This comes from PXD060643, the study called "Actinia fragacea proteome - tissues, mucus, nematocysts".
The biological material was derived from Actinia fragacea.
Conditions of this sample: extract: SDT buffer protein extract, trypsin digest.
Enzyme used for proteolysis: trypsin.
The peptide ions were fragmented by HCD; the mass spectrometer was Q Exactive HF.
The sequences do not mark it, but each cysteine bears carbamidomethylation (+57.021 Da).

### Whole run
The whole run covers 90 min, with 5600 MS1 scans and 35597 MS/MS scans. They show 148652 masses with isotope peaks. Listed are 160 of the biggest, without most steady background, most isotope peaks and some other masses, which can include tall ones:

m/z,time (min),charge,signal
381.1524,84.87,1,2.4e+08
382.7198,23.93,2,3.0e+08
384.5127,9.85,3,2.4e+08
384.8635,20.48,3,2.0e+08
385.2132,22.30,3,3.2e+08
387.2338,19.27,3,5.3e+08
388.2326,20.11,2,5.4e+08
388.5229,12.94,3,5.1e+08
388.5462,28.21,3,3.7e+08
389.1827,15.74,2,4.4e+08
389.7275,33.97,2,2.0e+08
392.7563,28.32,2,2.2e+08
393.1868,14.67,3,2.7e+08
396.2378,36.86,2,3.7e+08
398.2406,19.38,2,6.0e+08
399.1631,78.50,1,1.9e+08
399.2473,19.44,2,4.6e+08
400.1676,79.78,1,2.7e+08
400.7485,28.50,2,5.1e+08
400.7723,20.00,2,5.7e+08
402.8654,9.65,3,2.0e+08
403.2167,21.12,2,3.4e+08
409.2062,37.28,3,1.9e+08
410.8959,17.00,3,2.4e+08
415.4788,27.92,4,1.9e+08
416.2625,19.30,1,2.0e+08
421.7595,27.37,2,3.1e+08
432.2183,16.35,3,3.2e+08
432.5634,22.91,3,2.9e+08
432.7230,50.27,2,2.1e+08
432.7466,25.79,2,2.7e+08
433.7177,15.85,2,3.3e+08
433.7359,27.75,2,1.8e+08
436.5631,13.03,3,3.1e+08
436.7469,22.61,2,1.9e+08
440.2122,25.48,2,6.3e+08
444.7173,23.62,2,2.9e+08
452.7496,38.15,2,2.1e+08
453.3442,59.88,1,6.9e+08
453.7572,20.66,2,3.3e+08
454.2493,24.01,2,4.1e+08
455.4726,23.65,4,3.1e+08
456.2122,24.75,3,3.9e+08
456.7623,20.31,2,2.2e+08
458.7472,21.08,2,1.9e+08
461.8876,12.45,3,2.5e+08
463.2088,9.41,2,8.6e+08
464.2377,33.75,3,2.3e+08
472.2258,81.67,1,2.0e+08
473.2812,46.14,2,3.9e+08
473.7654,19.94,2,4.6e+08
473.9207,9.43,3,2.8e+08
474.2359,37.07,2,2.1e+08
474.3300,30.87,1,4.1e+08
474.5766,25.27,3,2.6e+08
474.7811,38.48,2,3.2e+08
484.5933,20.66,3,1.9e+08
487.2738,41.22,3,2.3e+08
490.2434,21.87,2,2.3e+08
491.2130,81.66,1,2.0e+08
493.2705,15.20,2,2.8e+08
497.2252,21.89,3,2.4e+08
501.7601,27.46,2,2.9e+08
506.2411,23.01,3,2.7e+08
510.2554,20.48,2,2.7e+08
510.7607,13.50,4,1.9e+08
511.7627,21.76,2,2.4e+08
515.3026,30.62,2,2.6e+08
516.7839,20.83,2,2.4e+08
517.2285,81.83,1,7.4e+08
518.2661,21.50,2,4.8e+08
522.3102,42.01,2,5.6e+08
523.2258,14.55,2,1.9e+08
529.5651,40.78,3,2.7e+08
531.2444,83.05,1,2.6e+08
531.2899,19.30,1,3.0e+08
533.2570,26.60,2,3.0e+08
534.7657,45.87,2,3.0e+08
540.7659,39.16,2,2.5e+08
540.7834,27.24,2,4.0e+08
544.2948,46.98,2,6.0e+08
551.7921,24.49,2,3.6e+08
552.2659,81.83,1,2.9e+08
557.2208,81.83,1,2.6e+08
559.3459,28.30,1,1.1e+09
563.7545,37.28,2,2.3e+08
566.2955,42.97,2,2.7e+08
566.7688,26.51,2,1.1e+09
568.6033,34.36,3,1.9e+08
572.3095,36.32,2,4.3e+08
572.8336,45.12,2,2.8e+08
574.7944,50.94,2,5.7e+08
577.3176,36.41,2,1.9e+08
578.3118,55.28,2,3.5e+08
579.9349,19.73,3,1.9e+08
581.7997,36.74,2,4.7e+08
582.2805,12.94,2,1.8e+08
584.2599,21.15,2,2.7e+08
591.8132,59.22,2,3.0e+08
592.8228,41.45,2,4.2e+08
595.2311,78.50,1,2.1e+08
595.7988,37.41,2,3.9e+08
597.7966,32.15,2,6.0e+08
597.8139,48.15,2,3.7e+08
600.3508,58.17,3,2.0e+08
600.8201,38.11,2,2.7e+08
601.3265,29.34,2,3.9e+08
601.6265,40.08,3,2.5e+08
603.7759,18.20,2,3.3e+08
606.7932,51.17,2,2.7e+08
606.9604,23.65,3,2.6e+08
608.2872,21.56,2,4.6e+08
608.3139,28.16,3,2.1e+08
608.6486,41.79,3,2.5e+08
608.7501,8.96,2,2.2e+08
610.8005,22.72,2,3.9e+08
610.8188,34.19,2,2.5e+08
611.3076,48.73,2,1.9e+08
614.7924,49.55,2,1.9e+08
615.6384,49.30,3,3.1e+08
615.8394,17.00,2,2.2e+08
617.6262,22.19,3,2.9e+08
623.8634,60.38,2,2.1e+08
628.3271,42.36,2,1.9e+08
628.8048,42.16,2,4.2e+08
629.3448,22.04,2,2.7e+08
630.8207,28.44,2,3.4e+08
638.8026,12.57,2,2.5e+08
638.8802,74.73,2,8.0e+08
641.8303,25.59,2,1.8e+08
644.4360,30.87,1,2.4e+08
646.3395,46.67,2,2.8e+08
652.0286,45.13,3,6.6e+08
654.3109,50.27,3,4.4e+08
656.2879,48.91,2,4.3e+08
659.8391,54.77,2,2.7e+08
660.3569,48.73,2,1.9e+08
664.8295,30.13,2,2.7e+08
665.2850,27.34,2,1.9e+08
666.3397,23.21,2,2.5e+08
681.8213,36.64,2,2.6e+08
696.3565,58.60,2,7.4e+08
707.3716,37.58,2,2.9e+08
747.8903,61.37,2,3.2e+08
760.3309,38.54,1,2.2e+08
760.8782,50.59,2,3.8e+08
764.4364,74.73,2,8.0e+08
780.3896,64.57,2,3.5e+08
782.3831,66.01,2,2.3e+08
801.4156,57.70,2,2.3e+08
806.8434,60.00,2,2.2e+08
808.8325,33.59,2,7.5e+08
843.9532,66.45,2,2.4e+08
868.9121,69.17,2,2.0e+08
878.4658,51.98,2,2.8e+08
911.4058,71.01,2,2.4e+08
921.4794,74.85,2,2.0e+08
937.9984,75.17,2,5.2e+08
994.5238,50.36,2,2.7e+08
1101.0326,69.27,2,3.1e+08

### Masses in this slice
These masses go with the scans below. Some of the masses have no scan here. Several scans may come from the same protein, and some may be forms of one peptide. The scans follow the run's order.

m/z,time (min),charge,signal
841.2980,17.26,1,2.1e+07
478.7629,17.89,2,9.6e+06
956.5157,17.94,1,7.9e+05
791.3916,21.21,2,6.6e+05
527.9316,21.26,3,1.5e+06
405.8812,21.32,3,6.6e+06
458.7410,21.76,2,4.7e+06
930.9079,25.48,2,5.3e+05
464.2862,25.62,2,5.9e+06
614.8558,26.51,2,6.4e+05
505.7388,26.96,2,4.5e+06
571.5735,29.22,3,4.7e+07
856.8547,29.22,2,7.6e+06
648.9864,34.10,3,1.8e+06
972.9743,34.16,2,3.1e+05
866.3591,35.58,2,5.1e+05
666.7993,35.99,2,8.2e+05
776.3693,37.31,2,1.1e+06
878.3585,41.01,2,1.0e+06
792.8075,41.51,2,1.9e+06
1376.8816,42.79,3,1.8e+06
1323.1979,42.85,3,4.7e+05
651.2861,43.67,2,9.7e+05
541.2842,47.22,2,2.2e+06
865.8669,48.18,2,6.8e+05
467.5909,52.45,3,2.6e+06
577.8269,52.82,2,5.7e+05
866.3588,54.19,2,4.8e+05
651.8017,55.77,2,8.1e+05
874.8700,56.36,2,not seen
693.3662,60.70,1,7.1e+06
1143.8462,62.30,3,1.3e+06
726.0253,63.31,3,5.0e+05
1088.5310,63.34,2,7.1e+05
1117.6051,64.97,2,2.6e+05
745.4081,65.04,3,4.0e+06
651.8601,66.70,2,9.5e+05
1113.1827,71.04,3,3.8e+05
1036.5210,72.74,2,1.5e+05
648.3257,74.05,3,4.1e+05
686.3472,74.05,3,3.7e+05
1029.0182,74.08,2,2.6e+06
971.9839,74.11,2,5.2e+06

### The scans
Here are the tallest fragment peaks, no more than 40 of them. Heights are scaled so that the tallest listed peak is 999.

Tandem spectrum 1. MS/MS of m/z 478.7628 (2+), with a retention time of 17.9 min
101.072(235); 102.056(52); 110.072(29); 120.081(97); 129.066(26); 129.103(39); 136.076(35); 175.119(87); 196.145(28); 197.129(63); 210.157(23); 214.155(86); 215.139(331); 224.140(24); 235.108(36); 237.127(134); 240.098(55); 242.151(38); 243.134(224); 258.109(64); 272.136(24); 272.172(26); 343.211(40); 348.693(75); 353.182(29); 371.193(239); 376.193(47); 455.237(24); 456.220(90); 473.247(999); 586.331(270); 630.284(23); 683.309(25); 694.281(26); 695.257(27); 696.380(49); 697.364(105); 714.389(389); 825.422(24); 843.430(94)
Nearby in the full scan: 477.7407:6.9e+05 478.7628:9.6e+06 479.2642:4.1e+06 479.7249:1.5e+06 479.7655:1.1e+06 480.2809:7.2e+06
Top hit: LEQIPSNR (0.99)
Annotation: immonium Q = 101.07 | immonium E = 102.06 | y1 = 175.12 | int QI-CO = 214.16 | a2 = 215.14 | y4 2+ = 237.13 | int EQ-H2O = 240.10 | int QI = 242.15 | b2 = 243.13 | int EQ = 258.11 | y2-NH3 = 272.14 | y6-H2O 2+ = 348.69 | b3-H2O = 353.18 | b3 = 371.19 | y3 = 376.19 | y4-H2O = 455.24 | y4-NH3 = 456.22 | y4 = 473.25 | y5 = 586.33 | y6-H2O = 696.38 | y6-NH3 = 697.36 | y6 = 714.39 | y7-H2O = 825.42 | y7 = 843.43

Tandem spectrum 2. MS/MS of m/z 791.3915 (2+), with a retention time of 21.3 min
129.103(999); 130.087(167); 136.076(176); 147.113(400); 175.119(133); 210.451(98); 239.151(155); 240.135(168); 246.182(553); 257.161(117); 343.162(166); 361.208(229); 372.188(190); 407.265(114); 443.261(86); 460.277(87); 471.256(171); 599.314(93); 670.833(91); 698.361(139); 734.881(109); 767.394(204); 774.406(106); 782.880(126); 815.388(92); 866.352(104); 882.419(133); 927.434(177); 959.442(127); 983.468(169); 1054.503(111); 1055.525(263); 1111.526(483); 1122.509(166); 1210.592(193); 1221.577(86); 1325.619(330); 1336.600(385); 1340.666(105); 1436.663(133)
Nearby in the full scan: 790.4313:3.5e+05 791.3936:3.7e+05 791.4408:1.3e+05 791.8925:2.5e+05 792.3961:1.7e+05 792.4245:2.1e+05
Top hit: KQDVGATDSGYVDVK (0.99)
Annotation: y1-H2O = 129.10 | y1-NH3 = 130.09 | immonium Y = 136.08 | y1 = 147.11 | b2-H2O = 239.15 | b2-NH3 = 240.14 | y2 = 246.18 | b2 = 257.16 | int QDV = 343.16 | y3 = 361.21 | b3 = 372.19 | a4 = 443.26 | y4 = 460.28 | b4 = 471.26 | b6 = 599.31 | y7 = 767.39 | precursor-NH3 2+ = 782.88 | b8 = 815.39 | y8 = 882.42 | b10 = 959.44 | y9 = 983.47 | y10 = 1054.50 | y11 = 1111.53 | b11 = 1122.51 | y12 = 1210.59 | b12 = 1221.58 | y13 = 1325.62 | b13 = 1336.60 | y14-NH3 = 1436.66

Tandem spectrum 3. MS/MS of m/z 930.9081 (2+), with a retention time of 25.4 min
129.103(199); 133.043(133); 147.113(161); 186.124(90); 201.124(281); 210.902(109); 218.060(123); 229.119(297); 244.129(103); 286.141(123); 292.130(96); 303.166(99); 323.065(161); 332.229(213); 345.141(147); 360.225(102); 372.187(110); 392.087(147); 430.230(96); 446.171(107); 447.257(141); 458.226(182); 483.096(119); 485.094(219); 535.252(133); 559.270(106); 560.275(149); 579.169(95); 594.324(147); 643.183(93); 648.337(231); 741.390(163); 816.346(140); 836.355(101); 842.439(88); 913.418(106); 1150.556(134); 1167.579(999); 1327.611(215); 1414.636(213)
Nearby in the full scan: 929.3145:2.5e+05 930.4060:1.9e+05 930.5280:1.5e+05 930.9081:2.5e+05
Top hit: VEGCSCPNNTFFDGKK at M+1 (0.99)
Annotation: y1-H2O = 129.10 | immonium C(cam) = 133.04 | y1 = 147.11 | int GK = 186.12 | a2 = 201.12 | int GC = 218.06 | b2 = 229.12 | b3 = 286.14 | y3 = 332.23 | y4-NH3 = 430.23 | b4 = 446.17 | y4 = 447.26 | y5 = 594.32 | y6 = 741.39 | y14 2+ = 816.35 | y7 = 842.44 | y10-NH3 = 1150.56 | y10 = 1167.58 | y11 = 1327.61 | y12 = 1414.64

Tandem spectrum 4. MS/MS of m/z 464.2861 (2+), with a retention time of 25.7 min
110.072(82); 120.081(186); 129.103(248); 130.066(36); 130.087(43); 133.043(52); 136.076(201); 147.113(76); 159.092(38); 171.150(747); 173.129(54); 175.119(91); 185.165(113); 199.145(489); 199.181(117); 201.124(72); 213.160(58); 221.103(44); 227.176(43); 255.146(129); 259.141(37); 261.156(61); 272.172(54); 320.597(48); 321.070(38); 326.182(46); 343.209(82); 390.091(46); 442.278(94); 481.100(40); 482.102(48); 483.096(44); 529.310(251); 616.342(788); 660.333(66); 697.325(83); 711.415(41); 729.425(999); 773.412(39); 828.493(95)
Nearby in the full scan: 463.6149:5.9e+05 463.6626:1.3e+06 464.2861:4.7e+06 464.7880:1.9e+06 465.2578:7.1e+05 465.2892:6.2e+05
Top hit: VVISSVAPR (0.99)
Annotation: a2 = 171.15 | int IS-CO = 173.13 | y1 = 175.12 | int VI-CO = 185.17 | b2 = 199.15 | int IS = 201.12 | int VI = 213.16 | y2-NH3 = 255.15 | y2 = 272.17 | y3-NH3 = 326.18 | y3 = 343.21 | y4 = 442.28 | y5 = 529.31 | y6 = 616.34 | y7-H2O = 711.42 | y7 = 729.43 | y8 = 828.49

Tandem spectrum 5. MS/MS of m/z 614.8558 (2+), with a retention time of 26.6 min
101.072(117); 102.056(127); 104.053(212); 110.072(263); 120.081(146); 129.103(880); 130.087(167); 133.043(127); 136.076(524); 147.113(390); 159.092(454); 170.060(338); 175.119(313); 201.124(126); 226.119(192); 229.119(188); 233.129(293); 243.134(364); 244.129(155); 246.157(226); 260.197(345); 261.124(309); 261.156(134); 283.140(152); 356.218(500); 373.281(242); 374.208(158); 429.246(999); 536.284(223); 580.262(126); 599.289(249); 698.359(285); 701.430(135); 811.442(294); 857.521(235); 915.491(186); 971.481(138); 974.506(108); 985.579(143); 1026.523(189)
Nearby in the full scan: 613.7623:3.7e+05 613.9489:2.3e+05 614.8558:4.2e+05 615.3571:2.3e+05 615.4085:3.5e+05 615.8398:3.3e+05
Top hit: DKQGVVQSVLR (0.80)
Annotation: immonium Q = 101.07 | y1 = 175.12 | b2-H2O = 226.12 | b2 = 244.13 | y6 = 701.43 | y8 = 857.52 | y9 = 985.58

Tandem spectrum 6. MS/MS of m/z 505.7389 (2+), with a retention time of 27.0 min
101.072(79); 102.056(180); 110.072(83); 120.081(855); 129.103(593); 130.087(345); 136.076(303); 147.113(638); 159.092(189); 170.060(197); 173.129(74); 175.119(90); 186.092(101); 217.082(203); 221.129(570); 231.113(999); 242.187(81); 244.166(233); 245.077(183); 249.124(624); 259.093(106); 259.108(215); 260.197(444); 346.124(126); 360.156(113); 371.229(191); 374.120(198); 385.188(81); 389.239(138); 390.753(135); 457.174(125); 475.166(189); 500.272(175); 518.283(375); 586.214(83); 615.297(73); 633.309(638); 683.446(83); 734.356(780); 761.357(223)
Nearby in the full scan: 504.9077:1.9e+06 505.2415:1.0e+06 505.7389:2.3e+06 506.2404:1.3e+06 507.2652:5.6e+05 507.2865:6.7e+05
Top hit: no reliable match

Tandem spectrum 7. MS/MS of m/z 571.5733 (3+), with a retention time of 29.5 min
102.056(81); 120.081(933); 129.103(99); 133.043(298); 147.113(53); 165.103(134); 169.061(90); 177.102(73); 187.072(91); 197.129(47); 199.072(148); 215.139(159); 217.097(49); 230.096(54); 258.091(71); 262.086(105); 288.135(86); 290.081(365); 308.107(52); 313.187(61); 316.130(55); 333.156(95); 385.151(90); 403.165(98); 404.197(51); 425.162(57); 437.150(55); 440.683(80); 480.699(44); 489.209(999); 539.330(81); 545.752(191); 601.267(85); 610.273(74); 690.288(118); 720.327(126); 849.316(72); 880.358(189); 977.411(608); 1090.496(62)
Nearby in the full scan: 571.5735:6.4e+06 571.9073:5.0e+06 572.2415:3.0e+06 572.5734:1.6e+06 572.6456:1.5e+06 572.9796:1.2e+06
Top hit: EGFCELPCCRPCK (0.99)
Annotation: a1 = 102.06 | immonium F = 120.08 | y1-H2O = 129.10 | immonium C(cam) = 133.04 | y1 = 147.11 | b2-H2O = 169.06 | b2 = 187.07 | int PC-CO = 230.10 | int PC = 258.09 | int CE-CO = 262.09 | int CE = 290.08 | int FC = 308.11 | b3-H2O = 316.13 | int CEL-H2O = 385.15 | int CEL = 403.17 | y3 = 404.20 | int FCE = 437.15 | y6 2+ = 440.68 | y7-NH3 2+ = 480.70 | y7 2+ = 489.21 | y8 2+ = 545.75 | y9-H2O 2+ = 601.27 | y9 2+ = 610.27 | y10 2+ = 690.29 | y5 = 720.33 | y6 = 880.36 | y7 = 977.41 | y8 = 1090.50

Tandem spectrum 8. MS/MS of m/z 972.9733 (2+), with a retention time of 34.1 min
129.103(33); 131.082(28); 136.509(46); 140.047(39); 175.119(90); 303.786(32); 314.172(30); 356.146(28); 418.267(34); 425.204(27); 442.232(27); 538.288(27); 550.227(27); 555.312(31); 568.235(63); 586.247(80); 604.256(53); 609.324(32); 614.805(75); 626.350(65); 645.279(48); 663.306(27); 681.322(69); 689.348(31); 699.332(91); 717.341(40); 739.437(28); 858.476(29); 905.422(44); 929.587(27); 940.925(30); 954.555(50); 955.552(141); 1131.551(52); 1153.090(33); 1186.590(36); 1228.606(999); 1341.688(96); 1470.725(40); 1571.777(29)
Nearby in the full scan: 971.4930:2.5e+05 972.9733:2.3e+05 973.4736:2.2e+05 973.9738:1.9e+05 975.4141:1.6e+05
Top hit: GAGTSTEIPGGGSEGYHVLR (0.90)
Annotation: y1 = 175.12 | b7-H2O = 586.25 | b7 = 604.26 | y12 2+ = 614.81 | a8 = 689.35 | b8-H2O = 699.33 | b8 = 717.34 | y11 = 1131.55 | y12 = 1228.61 | y13 = 1341.69 | y14 = 1470.73 | y15 = 1571.78

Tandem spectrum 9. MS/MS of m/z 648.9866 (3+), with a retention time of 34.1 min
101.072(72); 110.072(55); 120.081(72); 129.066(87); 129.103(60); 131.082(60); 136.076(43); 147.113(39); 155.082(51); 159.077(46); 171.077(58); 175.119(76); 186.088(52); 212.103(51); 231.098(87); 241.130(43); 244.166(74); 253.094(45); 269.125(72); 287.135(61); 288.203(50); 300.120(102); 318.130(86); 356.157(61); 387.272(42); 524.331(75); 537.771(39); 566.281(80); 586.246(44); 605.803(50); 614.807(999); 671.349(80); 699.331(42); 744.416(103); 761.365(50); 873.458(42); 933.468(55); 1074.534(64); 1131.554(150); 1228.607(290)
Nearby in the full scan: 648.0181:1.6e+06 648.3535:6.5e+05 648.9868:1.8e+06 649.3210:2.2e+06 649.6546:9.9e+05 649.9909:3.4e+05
Same neutral mass as scan 8, in a different charge state and at about the same time. The peaks in common include that scan's y1, y11, y12 and y12 2+.
Top hit: GAGTSTEIPGGGSEGYHVLR (0.99)
Annotation: a2 = 101.07 | immonium H = 110.07 | b2 = 129.07 | int GT-CO = 131.08 | immonium Y = 136.08 | int PG = 155.08 | int GT = 159.08 | y1 = 175.12 | b3 = 186.09 | int PGG = 212.10 | int TE = 231.10 | b4-H2O = 269.13 | b4 = 287.14 | y2 = 288.20 | int STE-H2O = 300.12 | int STE = 318.13 | b5-H2O = 356.16 | y3 = 387.27 | y4 = 524.33 | y10 2+ = 537.77 | y11 2+ = 566.28 | b7-H2O = 586.25 | y12-H2O 2+ = 605.80 | y12 2+ = 614.81 | y13 2+ = 671.35 | b8-H2O = 699.33 | y6 = 744.42 | y7 = 873.46 | y10 = 1074.53 | y11 = 1131.55 | y12 = 1228.61

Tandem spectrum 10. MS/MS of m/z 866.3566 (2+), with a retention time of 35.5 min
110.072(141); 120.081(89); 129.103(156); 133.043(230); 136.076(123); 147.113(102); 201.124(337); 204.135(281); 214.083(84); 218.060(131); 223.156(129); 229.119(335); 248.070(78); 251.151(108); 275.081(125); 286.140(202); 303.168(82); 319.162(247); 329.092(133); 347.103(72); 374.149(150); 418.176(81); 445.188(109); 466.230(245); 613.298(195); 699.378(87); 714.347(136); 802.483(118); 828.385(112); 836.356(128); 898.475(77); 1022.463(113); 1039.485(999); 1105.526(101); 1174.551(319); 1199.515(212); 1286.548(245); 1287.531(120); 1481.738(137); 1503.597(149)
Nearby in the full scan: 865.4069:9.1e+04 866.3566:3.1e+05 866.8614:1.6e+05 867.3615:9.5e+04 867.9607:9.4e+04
Top hit: VEGCSCPNNTFFDGK (0.90)
Annotation: immonium F = 120.08 | y1-H2O = 129.10 | immonium C(cam) = 133.04 | y1 = 147.11 | a2 = 201.12 | y2 = 204.14 | int GC = 218.06 | b2 = 229.12 | int CS = 248.07 | b3 = 286.14 | y3 = 319.16 | int EGC-H2O = 329.09 | int EGC = 347.10 | y4 = 466.23 | y5 = 613.30 | y6 = 714.35 | y7 = 828.39 | y9-NH3 = 1022.46 | y9 = 1039.49 | y10 = 1199.52 | y11 = 1286.55 | y13 = 1503.60

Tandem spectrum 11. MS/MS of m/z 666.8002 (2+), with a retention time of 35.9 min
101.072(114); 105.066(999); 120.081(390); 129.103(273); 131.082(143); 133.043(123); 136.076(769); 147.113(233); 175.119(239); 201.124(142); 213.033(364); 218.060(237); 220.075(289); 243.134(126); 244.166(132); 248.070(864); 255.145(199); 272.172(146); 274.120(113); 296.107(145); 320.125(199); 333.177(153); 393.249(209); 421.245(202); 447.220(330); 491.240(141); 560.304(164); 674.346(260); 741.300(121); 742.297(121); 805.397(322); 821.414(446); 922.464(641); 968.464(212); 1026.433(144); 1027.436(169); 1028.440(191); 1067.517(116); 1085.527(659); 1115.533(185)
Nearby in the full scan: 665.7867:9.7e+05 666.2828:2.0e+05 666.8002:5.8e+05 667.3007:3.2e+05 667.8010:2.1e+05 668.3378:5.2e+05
Top hit: GCFYSQVAMNR (0.90)
Annotation: immonium Q = 101.07 | immonium F = 120.08 | immonium C(cam) = 133.04 | immonium Y = 136.08 | y1 = 175.12 | b2 = 218.06 | y4 = 491.24 | y7 = 805.40 | y8 = 968.46 | y9 = 1115.53

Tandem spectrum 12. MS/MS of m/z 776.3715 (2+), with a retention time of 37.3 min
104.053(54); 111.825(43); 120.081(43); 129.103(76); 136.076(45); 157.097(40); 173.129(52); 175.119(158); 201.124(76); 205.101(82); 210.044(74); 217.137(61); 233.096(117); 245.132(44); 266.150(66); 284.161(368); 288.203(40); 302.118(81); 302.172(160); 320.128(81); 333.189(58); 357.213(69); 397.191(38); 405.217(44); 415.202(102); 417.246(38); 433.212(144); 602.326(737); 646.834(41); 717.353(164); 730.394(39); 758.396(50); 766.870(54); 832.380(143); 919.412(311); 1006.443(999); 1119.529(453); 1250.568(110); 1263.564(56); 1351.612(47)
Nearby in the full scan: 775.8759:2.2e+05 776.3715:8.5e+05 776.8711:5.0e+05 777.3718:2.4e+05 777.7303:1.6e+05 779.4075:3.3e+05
Top hit: LSTMLSSDDPTASAR (0.99)
Annotation: immonium M = 104.05 | a2 = 173.13 | y1 = 175.12 | b2 = 201.12 | int TM-CO = 205.10 | int ML-CO = 217.14 | int TM = 233.10 | int ML = 245.13 | b3-H2O = 284.16 | int STM-H2O = 302.12 | b3 = 302.17 | int STM = 320.13 | y3 = 333.19 | a4 = 405.22 | b4-H2O = 415.20 | b4 = 433.21 | y6 = 602.33 | y7 = 717.35 | y8 = 832.38 | y9 = 919.41 | y10 = 1006.44 | y11 = 1119.53 | y12 = 1250.57 | y13 = 1351.61

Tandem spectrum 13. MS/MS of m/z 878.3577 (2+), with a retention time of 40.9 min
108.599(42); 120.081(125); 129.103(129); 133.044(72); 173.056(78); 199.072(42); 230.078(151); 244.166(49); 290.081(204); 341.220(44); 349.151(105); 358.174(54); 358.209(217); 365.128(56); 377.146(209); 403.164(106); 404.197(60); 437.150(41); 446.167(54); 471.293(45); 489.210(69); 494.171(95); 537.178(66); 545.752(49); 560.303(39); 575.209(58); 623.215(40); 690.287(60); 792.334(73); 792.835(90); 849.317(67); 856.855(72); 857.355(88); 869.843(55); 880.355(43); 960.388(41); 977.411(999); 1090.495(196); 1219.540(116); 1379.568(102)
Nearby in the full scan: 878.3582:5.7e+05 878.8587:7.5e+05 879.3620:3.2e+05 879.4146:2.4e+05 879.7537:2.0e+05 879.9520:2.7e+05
Relative to scan 7, this peptide measures about 43.00 Da heavier. The peaks in common include that scan's y3, y6, y7, y7 2+, y8, y8 2+ and y10 2+. Shifted by that mass: scan 7's b2 to 230.08.
Top hit: [Carbamyl]-EGFCELPCCRPCK (0.90)
Annotation: immonium F = 120.08 | y1-H2O = 129.10 | immonium C(cam) = 133.04 | b1 = 173.06 | b2 = 230.08 | int CE = 290.08 | a3 = 349.15 | int GFC = 365.13 | b3 = 377.15 | int CEL = 403.16 | y3 = 404.20 | int FCE = 437.15 | y7 2+ = 489.21 | int GFCE = 494.17 | b4 = 537.18 | y8 2+ = 545.75 | y4 = 560.30 | y10 2+ = 690.29 | y12 2+ = 792.33 | y12 2+ 13C = 792.84 | precursor-NH3 2+ = 869.84 | y6 = 880.36 | y7-NH3 = 960.39 | y7 = 977.41 | y8 = 1090.50 | y9 = 1219.54 | y10 = 1379.57

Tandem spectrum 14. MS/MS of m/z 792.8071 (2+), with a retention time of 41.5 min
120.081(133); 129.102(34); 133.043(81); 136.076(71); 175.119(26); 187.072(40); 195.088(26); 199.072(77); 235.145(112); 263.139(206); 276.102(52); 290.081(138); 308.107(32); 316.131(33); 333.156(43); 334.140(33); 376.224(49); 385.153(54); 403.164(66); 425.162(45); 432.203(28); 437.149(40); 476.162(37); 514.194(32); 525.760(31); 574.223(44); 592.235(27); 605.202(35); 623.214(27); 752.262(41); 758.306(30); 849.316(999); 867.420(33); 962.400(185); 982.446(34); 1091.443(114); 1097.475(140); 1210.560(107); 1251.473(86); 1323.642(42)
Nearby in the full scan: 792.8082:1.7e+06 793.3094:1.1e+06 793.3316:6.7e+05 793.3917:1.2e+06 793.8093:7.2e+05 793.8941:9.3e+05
Relative to scan 7, this peptide measures about 128.10 Da lighter. Recurring here: that scan's b2. Shifted by that mass, divided by the ion's charge: scan 7's y3 to 276.10 (y2 here), y5 to 592.24 (y4 here), y6 to 752.26 (y5 here), y7 to 849.32 (y6 here), y7 2+ to 425.16 (y6 2+ here).
Top hit: EGFCELPCCRPC (0.99)
Annotation: immonium F = 120.08 | immonium C(cam) = 133.04 | b2 = 187.07 | y2 = 276.10 | int CE = 290.08 | int FC = 308.11 | b3-H2O = 316.13 | b3 = 334.14 | int CEL-H2O = 385.15 | int CEL = 403.16 | y6 2+ = 425.16 | y3 = 432.20 | int FCE = 437.15 | b4-H2O = 476.16 | y4-H2O = 574.22 | y4 = 592.24 | b5-H2O = 605.20 | b5 = 623.21 | y5 = 752.26 | y6 = 849.32 | y7 = 962.40 | y8 = 1091.44 | y9 = 1251.47

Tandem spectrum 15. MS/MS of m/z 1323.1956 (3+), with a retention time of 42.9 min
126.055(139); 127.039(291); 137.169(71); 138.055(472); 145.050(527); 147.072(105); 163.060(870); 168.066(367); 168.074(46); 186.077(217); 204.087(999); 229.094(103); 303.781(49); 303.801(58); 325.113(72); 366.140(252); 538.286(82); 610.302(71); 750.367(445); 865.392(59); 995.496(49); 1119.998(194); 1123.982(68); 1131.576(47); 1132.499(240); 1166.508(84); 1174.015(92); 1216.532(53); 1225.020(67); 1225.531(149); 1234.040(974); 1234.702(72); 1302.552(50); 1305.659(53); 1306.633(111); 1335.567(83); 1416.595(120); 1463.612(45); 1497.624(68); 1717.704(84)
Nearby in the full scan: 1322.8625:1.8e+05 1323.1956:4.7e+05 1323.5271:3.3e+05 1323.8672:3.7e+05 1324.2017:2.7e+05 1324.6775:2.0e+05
Top hit: NNPN[Glycan:HexNAc2Hex8]FTICHDSVDPDEYVK at M+1 (0.90)
Annotation: oxonium HexNAc fragment = 138.06 | oxonium HexNAc-2H2O = 168.07 | oxonium HexNAc-H2O = 186.08 | oxonium HexNAc = 204.09 | b2 = 229.09 | oxonium HexHexNAc = 366.14 | y4 = 538.29 | y6 = 750.37 | y7 = 865.39 | Y0 2+ = 1132.50 | Y1 2+ = 1234.04 | Y2 2+ = 1335.57 | Y3 2+ = 1416.60 | y12 = 1463.61

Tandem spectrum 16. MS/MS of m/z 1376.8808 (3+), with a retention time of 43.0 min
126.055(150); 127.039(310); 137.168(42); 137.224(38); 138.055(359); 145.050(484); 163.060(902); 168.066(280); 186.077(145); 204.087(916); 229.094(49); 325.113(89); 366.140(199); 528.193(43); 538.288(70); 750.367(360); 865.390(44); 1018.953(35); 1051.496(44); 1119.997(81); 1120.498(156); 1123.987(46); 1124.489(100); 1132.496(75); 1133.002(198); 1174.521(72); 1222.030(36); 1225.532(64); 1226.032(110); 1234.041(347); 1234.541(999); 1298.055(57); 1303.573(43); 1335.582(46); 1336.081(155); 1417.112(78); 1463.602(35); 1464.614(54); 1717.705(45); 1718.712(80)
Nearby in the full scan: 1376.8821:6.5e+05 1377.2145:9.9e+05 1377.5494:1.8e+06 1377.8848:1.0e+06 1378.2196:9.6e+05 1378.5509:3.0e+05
Top hit: NNPN[Glycan:HexNAc2Hex9]FTICHDSVDPDEYVK (0.90)
Annotation: oxonium HexNAc fragment = 138.06 | oxonium HexNAc-2H2O = 168.07 | oxonium HexNAc-H2O = 186.08 | oxonium HexNAc = 204.09 | b2 = 229.09 | oxonium HexHexNAc = 366.14 | oxonium Hex2HexNAc = 528.19 | y4 = 538.29 | y6 = 750.37 | y7 = 865.39 | y9 = 1051.50 | Y0 2+ = 1132.50 | Y0 2+ 13C = 1133.00 | Y1 2+ = 1234.04 | Y1 2+ 13C = 1234.54 | y11 = 1303.57 | Y2 2+ = 1335.58 | y12 = 1463.60 | y12 13C = 1464.61

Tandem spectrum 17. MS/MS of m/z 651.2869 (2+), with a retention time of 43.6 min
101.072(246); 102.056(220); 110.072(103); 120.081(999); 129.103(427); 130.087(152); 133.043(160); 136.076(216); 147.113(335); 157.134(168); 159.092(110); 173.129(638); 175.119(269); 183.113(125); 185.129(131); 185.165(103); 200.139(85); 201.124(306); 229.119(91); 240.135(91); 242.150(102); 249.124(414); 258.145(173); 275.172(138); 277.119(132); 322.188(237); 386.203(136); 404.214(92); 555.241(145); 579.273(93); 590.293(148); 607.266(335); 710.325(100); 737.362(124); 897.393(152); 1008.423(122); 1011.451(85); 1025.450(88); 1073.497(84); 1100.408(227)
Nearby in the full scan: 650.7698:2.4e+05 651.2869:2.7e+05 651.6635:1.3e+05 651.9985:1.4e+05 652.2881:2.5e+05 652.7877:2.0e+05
Top hit: FEQCFWEQK (0.99)
Annotation: immonium Q = 101.07 | immonium E = 102.06 | immonium F = 120.08 | y1-H2O = 129.10 | y1-NH3 = 130.09 | immonium C(cam) = 133.04 | y1 = 147.11 | immonium W = 159.09 | a2 = 249.12 | y2-NH3 = 258.15 | y2 = 275.17 | b2 = 277.12 | y3-H2O = 386.20 | y3 = 404.21 | y4 = 590.29 | y5 = 737.36 | y6 = 897.39 | y7-NH3 = 1008.42 | y7 = 1025.45

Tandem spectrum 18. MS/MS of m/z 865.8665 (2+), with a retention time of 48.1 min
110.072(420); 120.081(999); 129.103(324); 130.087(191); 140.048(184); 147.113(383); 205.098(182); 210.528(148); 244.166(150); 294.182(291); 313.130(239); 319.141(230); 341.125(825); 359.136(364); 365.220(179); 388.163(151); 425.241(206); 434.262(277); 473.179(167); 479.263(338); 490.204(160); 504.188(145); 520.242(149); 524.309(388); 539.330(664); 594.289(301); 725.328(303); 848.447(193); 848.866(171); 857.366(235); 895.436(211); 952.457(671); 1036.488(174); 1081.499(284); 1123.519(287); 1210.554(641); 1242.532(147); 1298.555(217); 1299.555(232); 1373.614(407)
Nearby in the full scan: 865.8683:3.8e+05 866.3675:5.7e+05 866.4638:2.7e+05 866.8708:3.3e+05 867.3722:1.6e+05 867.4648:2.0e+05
Top hit: FGNNGCEGGLMDNAFK (0.99)
Annotation: immonium F = 120.08 | y1-H2O = 129.10 | y1-NH3 = 130.09 | y1 = 147.11 | b2 = 205.10 | y2 = 294.18 | b3 = 319.14 | y3 = 365.22 | b5-NH3 = 473.18 | y4 = 479.26 | b5 = 490.20 | y5 = 594.29 | y6 = 725.33 | y8 = 895.44 | y9 = 952.46 | y10 = 1081.50 | y12 = 1298.56 | y12 13C = 1299.56

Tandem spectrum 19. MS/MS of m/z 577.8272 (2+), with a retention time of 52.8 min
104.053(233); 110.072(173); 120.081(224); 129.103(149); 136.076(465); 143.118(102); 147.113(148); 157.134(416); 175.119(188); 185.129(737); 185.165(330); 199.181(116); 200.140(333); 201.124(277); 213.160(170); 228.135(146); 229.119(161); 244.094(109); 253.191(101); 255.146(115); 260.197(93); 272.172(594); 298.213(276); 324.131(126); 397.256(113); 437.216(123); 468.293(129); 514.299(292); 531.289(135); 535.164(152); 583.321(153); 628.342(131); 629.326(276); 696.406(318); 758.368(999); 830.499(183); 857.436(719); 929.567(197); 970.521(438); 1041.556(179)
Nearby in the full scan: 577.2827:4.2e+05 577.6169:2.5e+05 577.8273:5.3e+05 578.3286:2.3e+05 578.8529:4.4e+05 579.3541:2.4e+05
Top hit: LALVEDLEPR (0.99)
Annotation: a2 = 157.13 | y1 = 175.12 | b2 = 185.13 | int LV-CO = 185.17 | int VE-CO = 201.12 | int LV = 213.16 | int VE = 229.12 | y2-NH3 = 255.15 | y2 = 272.17 | b3 = 298.21 | y4 = 514.30 | y5 = 629.33 | y6 = 758.37 | y7 = 857.44 | y8 = 970.52 | y9 = 1041.56
Looks chimeric with: MCDQISDAILDAHLK, charge 3, m/z 577.28; its peaks: y1 = 147.11 | y2 = 260.20 | y3 = 397.26 | y4 = 468.29 | b4 = 535.16 | y5 = 583.32 | y6 = 696.41

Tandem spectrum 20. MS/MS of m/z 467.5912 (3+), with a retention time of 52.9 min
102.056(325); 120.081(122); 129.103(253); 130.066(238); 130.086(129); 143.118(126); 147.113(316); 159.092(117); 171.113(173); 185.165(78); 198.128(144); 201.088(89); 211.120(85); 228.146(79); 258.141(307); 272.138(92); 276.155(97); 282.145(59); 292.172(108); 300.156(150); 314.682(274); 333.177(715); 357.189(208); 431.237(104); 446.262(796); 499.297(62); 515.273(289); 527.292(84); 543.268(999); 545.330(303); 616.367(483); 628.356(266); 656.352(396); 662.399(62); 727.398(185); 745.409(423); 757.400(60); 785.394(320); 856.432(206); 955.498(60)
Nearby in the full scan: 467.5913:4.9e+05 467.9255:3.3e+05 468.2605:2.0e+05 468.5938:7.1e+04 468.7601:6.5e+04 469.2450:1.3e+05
Top hit: IDKALDEAVN[Deamidated]IAK (0.75)
Annotation: immonium E = 102.06 | y1-H2O = 129.10 | y1-NH3 = 130.09 | y1 = 147.11 | int ALD = 300.16 | y4 = 446.26 | y5 = 545.33 | y6 = 616.37 | y7-H2O = 727.40 | y7 = 745.41 | b7 = 785.39 | b8 = 856.43 | b9 = 955.50

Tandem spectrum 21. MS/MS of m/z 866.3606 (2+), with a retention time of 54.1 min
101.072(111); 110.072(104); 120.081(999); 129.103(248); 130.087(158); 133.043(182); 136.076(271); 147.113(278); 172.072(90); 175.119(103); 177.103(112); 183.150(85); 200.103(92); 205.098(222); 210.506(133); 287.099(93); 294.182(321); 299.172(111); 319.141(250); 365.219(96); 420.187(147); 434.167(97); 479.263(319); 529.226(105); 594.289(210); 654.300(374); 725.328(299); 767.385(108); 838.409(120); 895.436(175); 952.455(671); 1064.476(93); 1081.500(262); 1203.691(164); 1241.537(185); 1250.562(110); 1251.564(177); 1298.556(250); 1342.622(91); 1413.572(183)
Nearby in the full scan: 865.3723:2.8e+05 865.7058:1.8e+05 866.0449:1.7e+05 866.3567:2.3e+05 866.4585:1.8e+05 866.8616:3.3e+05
Against scan 18, the neutral mass is about 0.99 Da heavier. Recurring here: that scan's y3, y4, y5, y6, y8, y9, y10 and y12.
Top hit: FGNN[Deamidated]GCEGGLMDNAFK (0.99)
Annotation: immonium F = 120.08 | y1-H2O = 129.10 | y1-NH3 = 130.09 | immonium C(cam) = 133.04 | y1 = 147.11 | int GN = 172.07 | a2 = 177.10 | b2 = 205.10 | int GNN[Deamidated] = 287.10 | y2 = 294.18 | b3 = 319.14 | y3 = 365.22 | b4 = 434.17 | y4 = 479.26 | y5 = 594.29 | y6 = 725.33 | y7 = 838.41 | y8 = 895.44 | y9 = 952.46 | y10-NH3 = 1064.48 | y10 = 1081.50 | y11 = 1241.54 | y12 = 1298.56 | y13 = 1413.57

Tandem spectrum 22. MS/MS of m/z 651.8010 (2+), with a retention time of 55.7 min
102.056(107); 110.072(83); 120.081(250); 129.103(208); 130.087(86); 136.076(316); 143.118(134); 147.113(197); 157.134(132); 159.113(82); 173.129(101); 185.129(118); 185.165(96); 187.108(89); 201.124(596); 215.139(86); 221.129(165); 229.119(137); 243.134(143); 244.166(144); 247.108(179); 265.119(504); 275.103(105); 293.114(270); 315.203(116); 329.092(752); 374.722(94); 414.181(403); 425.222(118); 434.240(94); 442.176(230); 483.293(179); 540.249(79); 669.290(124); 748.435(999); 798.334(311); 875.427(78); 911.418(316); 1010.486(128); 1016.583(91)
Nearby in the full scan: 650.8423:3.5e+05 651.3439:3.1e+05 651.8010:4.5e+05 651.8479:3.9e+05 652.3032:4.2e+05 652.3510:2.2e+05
Top hit: EYVIEEDFMK (0.99)
Annotation: a1 = 102.06 | immonium F = 120.08 | y1-H2O = 129.10 | y1-NH3 = 130.09 | immonium Y = 136.08 | y1 = 147.11 | a2 = 265.12 | b2-H2O = 275.10 | b2 = 293.11 | y3 = 425.22 | y4 = 540.25 | y5 = 669.29 | y6 = 798.33 | y7 = 911.42 | y8 = 1010.49

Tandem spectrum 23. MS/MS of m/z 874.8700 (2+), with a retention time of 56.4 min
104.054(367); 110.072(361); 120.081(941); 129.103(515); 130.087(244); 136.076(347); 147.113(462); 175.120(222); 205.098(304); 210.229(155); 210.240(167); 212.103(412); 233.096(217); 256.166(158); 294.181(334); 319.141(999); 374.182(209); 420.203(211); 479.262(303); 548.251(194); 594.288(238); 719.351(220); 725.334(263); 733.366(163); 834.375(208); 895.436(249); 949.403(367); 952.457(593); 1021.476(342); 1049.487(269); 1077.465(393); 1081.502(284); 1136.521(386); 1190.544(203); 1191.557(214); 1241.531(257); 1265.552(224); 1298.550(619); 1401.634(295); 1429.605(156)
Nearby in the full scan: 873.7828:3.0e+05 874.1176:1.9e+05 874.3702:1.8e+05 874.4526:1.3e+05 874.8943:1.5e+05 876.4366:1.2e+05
Top hit: FGNNGCEGGLM[Oxidation]DNAFK at M+2 (0.90)
Annotation: immonium M = 104.05 | immonium F = 120.08 | y1-H2O = 129.10 | y1-NH3 = 130.09 | y1 = 147.11 | b2 = 205.10 | y2 = 294.18 | b3 = 319.14 | y4 = 479.26 | y5 = 594.29

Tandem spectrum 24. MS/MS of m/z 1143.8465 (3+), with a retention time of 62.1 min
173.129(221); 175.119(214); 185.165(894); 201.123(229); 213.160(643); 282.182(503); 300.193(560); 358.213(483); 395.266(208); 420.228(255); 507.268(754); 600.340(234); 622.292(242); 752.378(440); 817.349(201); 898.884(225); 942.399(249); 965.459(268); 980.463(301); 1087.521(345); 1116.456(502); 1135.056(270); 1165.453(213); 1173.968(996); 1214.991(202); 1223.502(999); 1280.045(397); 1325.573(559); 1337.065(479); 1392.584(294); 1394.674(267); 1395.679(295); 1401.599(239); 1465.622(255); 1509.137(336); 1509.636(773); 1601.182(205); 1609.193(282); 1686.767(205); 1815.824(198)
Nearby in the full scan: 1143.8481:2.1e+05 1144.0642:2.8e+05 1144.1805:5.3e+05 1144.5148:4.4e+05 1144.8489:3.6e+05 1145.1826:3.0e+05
Top hit: LVSLSEQNLVDCSTSYGNHGCQGGLMDNAFR (0.99)
Annotation: int SL-CO = 173.13 | y1 = 175.12 | a2 = 185.17 | int SL = 201.12 | b2 = 213.16 | b3-H2O = 282.18 | b3 = 300.19 | b4-H2O = 395.27 | y4 = 507.27 | y5 = 622.29 | y15 2+ = 817.35 | y16 2+ = 898.88 | y17 2+ = 942.40 | y9 = 980.46 | y20 2+ = 1116.46 | y21-NH3 2+ = 1165.45 | y21 2+ = 1173.97 | y22-NH3 2+ = 1214.99 | y22 2+ = 1223.50 | y23 2+ = 1280.05 | y12 = 1325.57 | y24 2+ = 1337.07 | y25-NH3 2+ = 1392.58 | y26 2+ = 1465.62 | y27 2+ = 1509.14 | y27 2+ 13C = 1509.64 | y29 2+ = 1609.19

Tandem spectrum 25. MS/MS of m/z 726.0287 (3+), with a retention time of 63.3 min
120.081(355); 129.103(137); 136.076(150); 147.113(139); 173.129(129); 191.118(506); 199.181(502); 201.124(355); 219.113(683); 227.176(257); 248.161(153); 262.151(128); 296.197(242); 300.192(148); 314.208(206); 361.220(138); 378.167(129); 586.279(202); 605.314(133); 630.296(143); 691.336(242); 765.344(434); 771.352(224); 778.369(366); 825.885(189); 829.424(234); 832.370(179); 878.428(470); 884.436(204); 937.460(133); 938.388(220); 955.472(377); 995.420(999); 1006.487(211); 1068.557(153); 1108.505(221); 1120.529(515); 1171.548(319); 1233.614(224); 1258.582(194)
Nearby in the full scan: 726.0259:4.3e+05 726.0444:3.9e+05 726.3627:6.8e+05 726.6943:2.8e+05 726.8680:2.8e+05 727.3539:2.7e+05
Top hit: TPTQDLDIALLGCSSQDVSR (0.99)
Annotation: y2 = 262.15 | y3 = 361.22 | y6 = 691.34 | b7 = 771.35 | y7 = 778.37 | b8 = 884.44 | b9-H2O = 937.46 | b9 = 955.47 | y9 = 995.42 | b10 = 1068.56 | y10 = 1108.51

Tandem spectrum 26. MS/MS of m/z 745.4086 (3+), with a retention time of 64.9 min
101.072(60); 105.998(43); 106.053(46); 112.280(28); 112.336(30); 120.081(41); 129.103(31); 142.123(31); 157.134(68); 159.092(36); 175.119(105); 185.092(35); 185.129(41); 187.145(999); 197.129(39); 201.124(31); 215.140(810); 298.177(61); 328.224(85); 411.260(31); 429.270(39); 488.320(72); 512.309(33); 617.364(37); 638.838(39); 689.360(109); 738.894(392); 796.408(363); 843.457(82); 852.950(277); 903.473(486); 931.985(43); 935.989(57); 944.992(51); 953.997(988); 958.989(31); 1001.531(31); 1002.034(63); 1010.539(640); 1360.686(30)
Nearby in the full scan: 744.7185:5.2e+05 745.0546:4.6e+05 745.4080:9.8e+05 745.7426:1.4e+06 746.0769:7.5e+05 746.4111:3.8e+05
Top hit: TLITTLDVTNYRPEEISLR (0.99)
Annotation: y1 = 175.12 | a2 = 187.15 | b2-H2O = 197.13 | int VT = 201.12 | b2 = 215.14 | b3 = 328.22 | b4-H2O = 411.26 | b4 = 429.27 | y4 = 488.32 | b5-H2O = 512.31 | y5 = 617.36 | y10 2+ = 638.84 | y11 2+ = 689.36 | y12 2+ = 738.89 | y13 2+ = 796.41 | y7 = 843.46 | y14 2+ = 852.95 | y15 2+ = 903.47 | y16-H2O 2+ = 944.99 | y16 2+ = 954.00 | y17-H2O 2+ = 1001.53 | y17-NH3 2+ = 1002.03 | y17 2+ = 1010.54 | y11-NH3 = 1360.69

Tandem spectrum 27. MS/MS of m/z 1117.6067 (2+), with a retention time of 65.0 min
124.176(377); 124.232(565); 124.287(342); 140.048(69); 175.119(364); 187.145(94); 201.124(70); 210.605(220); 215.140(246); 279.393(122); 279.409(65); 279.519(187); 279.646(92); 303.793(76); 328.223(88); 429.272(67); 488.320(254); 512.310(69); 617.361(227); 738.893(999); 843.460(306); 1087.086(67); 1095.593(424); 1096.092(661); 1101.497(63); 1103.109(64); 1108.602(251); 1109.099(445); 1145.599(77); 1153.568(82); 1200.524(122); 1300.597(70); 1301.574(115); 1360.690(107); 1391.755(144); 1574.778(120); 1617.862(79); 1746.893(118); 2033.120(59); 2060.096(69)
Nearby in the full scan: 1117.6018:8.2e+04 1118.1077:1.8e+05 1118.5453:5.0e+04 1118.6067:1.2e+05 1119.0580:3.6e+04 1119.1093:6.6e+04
Same neutral mass as scan 26, at another charge and at about the same time. Shared peaks include that scan's b2, b3, b4, y1, y4, y5, y7 and y12 2+.
Top hit: TLITTLDVTNYRPEEISLR (0.90)
Annotation: y1 = 175.12 | a2 = 187.15 | int VT = 201.12 | b2 = 215.14 | b3 = 328.22 | b4 = 429.27 | y4 = 488.32 | b5-H2O = 512.31 | y5 = 617.36 | y12 2+ = 738.89 | y7 = 843.46 | precursor-H2O 2+ = 1108.60 | precursor-NH3 2+ = 1109.10 | y9-NH3 = 1145.60 | y11-NH3 = 1360.69 | b12 = 1391.76 | y13-NH3 = 1574.78 | b14 = 1617.86 | b15 = 1746.89 | b18 = 2060.10

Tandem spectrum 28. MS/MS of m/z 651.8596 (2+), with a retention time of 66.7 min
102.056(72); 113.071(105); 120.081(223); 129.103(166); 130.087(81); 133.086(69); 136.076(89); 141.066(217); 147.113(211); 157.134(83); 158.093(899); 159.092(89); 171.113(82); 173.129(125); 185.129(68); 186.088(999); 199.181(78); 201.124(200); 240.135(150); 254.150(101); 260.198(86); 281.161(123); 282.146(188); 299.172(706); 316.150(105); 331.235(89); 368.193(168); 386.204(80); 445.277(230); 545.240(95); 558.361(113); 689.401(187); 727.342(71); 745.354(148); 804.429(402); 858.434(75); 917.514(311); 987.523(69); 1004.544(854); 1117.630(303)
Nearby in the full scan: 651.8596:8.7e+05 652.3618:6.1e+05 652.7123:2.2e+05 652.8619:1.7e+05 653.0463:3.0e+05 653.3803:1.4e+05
Top hit: NALSLDMLNAIK (0.99)
Annotation: y1-H2O = 129.10 | y1-NH3 = 130.09 | y1 = 147.11 | int AL-CO = 157.13 | a2 = 158.09 | int LS-CO = 173.13 | int AL = 185.13 | b2 = 186.09 | int LS = 201.12 | y2 = 260.20 | b3-H2O = 281.16 | b3-NH3 = 282.15 | b3 = 299.17 | int SLD = 316.15 | y3 = 331.24 | b4-H2O = 368.19 | b4 = 386.20 | y4 = 445.28 | y5 = 558.36 | y6 = 689.40 | b7-H2O = 727.34 | b7 = 745.35 | y7 = 804.43 | b8 = 858.43 | y8 = 917.51 | y9-NH3 = 987.52 | y9 = 1004.54 | y10 = 1117.63

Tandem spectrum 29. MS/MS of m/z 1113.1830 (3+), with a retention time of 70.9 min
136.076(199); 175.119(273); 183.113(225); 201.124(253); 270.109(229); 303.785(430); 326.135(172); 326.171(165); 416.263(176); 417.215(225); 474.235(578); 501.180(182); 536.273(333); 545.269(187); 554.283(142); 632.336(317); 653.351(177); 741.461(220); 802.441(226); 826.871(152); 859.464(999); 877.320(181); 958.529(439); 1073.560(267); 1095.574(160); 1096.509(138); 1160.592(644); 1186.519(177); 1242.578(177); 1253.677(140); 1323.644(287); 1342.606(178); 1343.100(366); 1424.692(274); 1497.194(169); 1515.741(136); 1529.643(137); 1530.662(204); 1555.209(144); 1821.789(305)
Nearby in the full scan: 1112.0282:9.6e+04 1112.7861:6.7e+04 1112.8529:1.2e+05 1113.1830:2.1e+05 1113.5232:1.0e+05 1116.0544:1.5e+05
Top hit: EVDPLVYN[Deamidated]MSHEDPGDITYSDVGGLSEQIR at M+1 (0.90)
Annotation: immonium Y = 136.08 | y1 = 175.12 | a2 = 201.12 | int DPG = 270.11 | b3-H2O = 326.14 | int DPL = 326.17 | y3 = 416.26 | b5-H2O = 536.27 | b5 = 554.28 | y5 = 632.34 | b6 = 653.35 | y7 = 802.44 | y8 = 859.46 | y9 = 958.53 | y10 = 1073.56 | y11 = 1160.59 | y12 = 1323.64 | y24 2+ = 1342.61 | y24 2+ 13C = 1343.10 | y13 = 1424.69 | y27 2+ = 1497.19

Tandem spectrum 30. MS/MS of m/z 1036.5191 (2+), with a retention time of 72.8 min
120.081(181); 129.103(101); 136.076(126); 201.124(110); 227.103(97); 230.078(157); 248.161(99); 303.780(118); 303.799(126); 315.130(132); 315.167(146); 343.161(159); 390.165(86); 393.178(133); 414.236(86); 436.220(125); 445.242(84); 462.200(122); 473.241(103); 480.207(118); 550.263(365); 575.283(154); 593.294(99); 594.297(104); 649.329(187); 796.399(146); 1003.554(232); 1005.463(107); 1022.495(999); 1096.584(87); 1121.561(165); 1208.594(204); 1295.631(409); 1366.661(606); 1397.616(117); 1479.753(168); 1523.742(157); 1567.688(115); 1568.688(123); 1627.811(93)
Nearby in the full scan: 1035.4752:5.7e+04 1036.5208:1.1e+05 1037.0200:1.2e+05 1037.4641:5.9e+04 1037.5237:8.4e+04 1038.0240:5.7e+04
Top hit: LSSTGFIASSVPEFVNSW[Oxidation]K (0.75)
Annotation: immonium F = 120.08 | y1-H2O = 129.10 | b2 = 201.12 | int PE = 227.10 | int STGF = 393.18 | y3 = 436.22 | int VPEF = 473.24 | y4 = 550.26 | b6-H2O = 575.28 | b6 = 593.29 | y5 = 649.33 | y6 = 796.40 | y8-NH3 = 1005.46 | y8 = 1022.50 | y9 = 1121.56 | y10 = 1208.59 | y11 = 1295.63 | y12 = 1366.66 | y13 = 1479.75

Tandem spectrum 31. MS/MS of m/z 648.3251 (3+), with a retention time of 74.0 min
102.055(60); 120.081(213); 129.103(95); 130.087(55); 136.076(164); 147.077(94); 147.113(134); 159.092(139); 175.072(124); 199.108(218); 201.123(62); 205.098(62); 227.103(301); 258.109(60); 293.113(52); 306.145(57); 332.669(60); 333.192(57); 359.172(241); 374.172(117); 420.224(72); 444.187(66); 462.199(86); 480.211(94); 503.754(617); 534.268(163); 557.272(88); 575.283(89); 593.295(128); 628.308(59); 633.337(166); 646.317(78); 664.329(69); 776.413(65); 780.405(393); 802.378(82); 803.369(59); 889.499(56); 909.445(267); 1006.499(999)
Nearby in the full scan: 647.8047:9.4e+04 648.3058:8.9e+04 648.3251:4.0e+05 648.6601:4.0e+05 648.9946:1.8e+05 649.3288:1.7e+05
Top hit: SSTGFIASSVPEFVNSWK (0.99)
Annotation: immonium E = 102.06 | immonium F = 120.08 | y1-H2O = 129.10 | y1-NH3 = 130.09 | a2 = 147.08 | y1 = 147.11 | immonium W = 159.09 | b2 = 175.07 | int PE-CO = 199.11 | int GF = 205.10 | int PE = 227.10 | b3-H2O = 258.11 | int TGF = 306.15 | y2 = 333.19 | int PEF = 374.17 | y3 = 420.22 | b5-H2O = 462.20 | b5 = 480.21 | y8 2+ = 503.75 | y4 = 534.27 | b6-H2O = 575.28 | b6 = 593.30 | y5 = 633.34 | b7-H2O = 646.32 | b7 = 664.33 | y6 = 780.41 | y7 = 909.45 | y8 = 1006.50

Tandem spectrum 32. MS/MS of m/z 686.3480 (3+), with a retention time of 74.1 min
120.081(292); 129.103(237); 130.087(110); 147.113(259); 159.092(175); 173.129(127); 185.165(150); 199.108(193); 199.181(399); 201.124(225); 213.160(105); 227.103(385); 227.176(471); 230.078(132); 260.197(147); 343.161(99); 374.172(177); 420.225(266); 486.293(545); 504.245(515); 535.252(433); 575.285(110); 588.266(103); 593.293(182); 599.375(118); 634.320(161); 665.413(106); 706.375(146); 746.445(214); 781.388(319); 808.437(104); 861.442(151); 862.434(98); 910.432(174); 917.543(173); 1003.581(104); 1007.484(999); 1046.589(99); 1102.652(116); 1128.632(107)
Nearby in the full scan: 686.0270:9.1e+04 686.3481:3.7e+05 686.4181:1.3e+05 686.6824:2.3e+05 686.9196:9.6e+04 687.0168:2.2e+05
Top hit: LSSTGFIASSVPEFVN[Deamidated]SWK (0.99)
Annotation: immonium F = 120.08 | y1-H2O = 129.10 | y1-NH3 = 130.09 | y1 = 147.11 | immonium W = 159.09 | a2 = 173.13 | int PE-CO = 199.11 | b2 = 201.12 | int PE = 227.10 | int PEF = 374.17 | y3 = 420.23 | y8 2+ = 504.25 | y4 = 535.25 | b6-H2O = 575.29 | int PEFVN[Deamidated] = 588.27 | b6 = 593.29 | y5 = 634.32 | b7 = 706.38 | y6 = 781.39 | y7 = 910.43 | y8 = 1007.48

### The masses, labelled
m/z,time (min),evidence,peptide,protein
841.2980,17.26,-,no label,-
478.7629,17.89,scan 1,LEQIPSNR,Heat shock protein homolog (A0A6P8ISI5)
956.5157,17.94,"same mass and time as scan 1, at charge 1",LEQIPSNR,Heat shock protein homolog (A0A6P8ISI5)
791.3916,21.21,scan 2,KQDVGATDSGYVDVK,Cathepsin L1-like (A0A6P8J027)
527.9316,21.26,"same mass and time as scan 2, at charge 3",KQDVGATDSGYVDVK,Cathepsin L1-like (A0A6P8J027)
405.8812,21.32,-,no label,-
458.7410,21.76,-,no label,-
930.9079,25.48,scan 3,VEGCSCPNNTFFDGKK at M+1,Mucin-5AC-like (A0A6P8HLS4)
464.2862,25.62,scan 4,VVISSVAPR,Eukaryotic translation initiation factor 3 subunit M (A0A6P8IRN8)
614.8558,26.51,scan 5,DKQGVVQSVLR (uncertain),"Nostrin-like (A0A6P8IMT4), if the peptide is right"
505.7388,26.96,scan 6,no label,-
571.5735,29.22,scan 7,EGFCELPCCRPCK,Mucin-5AC-like (A0A6P8HLS4)
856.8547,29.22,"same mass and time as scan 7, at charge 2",EGFCELPCCRPCK,Mucin-5AC-like (A0A6P8HLS4)
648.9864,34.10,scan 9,GAGTSTEIPGGGSEGYHVLR,Golgi reassembly-stacking protein 2-like (A0A6P8H7J2)
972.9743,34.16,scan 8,GAGTSTEIPGGGSEGYHVLR,Golgi reassembly-stacking protein 2-like (A0A6P8H7J2)
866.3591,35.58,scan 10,VEGCSCPNNTFFDGK,Mucin-5AC-like (A0A6P8HLS4)
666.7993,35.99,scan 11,GCFYSQVAMNR,"Enoyl-CoA hydratase domain-containing protein 3, mitochondrial (A0A6P8H669)"
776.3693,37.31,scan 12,LSTMLSSDDPTASAR,Eukaryotic translation initiation factor 3 subunit M (A0A6P8IRN8)
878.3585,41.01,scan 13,[Carbamyl]-EGFCELPCCRPCK,Mucin-5AC-like (A0A6P8HLS4)
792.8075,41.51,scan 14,EGFCELPCCRPC,Mucin-5AC-like (A0A6P8HLS4)
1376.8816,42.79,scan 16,NNPN[Glycan:HexNAc2Hex9]FTICHDSVDPDEYVK,Mucin-5AC-like (A0A6P8HLS4)
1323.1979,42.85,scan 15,NNPN[Glycan:HexNAc2Hex8]FTICHDSVDPDEYVK at M+1,Mucin-5AC-like (A0A6P8HLS4)
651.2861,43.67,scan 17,FEQCFWEQK,Nostrin-like (A0A6P8IMT4)
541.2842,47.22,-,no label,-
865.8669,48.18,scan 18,FGNNGCEGGLMDNAFK,Cathepsin L1-like (A0A6P8J027)
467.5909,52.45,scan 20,IDKALDEAVN[Deamidated]IAK (uncertain),"Uncharacterized protein LOC116301855 (A0A6P8IJF6), if the peptide is right"
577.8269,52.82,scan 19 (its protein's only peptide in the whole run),LALVEDLEPR,Caspase-8 (A0A6P8HZ29) (rests on one peptide)
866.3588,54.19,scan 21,FGNN[Deamidated]GCEGGLMDNAFK,Cathepsin L1-like (A0A6P8J027)
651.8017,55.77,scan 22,EYVIEEDFMK,26S proteasome regulatory subunit 10B (A0A6P8IIH2)
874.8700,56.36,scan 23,FGNNGCEGGLM[Oxidation]DNAFK at M+2,Cathepsin L1-like (A0A6P8J027)
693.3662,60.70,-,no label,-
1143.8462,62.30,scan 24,LVSLSEQNLVDCSTSYGNHGCQGGLMDNAFR,a variant or close relative of Cathepsin L1-like (A0A6P8J027)
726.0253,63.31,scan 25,TPTQDLDIALLGCSSQDVSR,Heat shock protein homolog (A0A6P8ISI5)
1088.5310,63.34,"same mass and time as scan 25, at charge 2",TPTQDLDIALLGCSSQDVSR,Heat shock protein homolog (A0A6P8ISI5)
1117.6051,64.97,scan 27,TLITTLDVTNYRPEEISLR,Heat shock protein homolog (A0A6P8ISI5)
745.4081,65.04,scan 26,TLITTLDVTNYRPEEISLR,Heat shock protein homolog (A0A6P8ISI5)
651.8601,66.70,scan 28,NALSLDMLNAIK,"Enoyl-CoA hydratase domain-containing protein 3, mitochondrial (A0A6P8H669)"
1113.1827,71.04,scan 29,EVDPLVYN[Deamidated]MSHEDPGDITYSDVGGLSEQIR at M+1,26S proteasome regulatory subunit 10B (A0A6P8IIH2)
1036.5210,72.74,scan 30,LSSTGFIASSVPEFVNSW[Oxidation]K (uncertain),"Mucin-5AC-like (A0A6P8HLS4), if the peptide is right"
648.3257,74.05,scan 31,SSTGFIASSVPEFVNSWK,Mucin-5AC-like (A0A6P8HLS4)
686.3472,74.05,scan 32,LSSTGFIASSVPEFVN[Deamidated]SWK,Mucin-5AC-like (A0A6P8HLS4)
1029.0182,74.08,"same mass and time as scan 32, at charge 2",LSSTGFIASSVPEFVN[Deamidated]SWK,Mucin-5AC-like (A0A6P8HLS4)
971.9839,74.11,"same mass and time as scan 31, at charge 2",SSTGFIASSVPEFVNSWK,Mucin-5AC-like (A0A6P8HLS4)

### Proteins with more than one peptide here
- Scans 1, 25, 26 and 27: 3 peptides of Heat shock protein homolog (LOC116303828, A0A6P8ISI5, Actinia tenebrosa). These scans cover residues 6-24, 81-100 and 180-187 of its 196 residues.
- Scans 2, 18, 21, 23 and 24: 3 peptides of Cathepsin L1-like (LOC116305713, A0A6P8J027, Actinia tenebrosa) or of its close relatives.
- Scans 3, 7, 10, 13, 14, 15, 16, 31 and 32: 7 peptides of Mucin-5AC-like (LOC116293413, A0A6P8HLS4, Actinia tenebrosa). These scans cover residues 1557-1575, 1608-1626, 1667-1679 and 1714-1729 of its 1848 residues. Scan 30 may belong here too.
- Scans 4 and 12: 2 peptides of Eukaryotic translation initiation factor 3 subunit M (LOC116304035, A0A6P8IRN8, Actinia tenebrosa). These scans cover residues 89-103 and 333-341 of its 378 residues.
- Scans 11 and 28: 2 peptides of Enoyl-CoA hydratase domain-containing protein 3, mitochondrial (LOC116288256, A0A6P8H669, Actinia tenebrosa). These scans cover residues 57-68 and 241-251 of its 293 residues.
- Scans 22 and 29: 2 peptides of 26S proteasome regulatory subunit 10B (LOC116301653, A0A6P8IIH2, Actinia tenebrosa). These scans cover residues 116-145 and 362-371 of its 391 residues.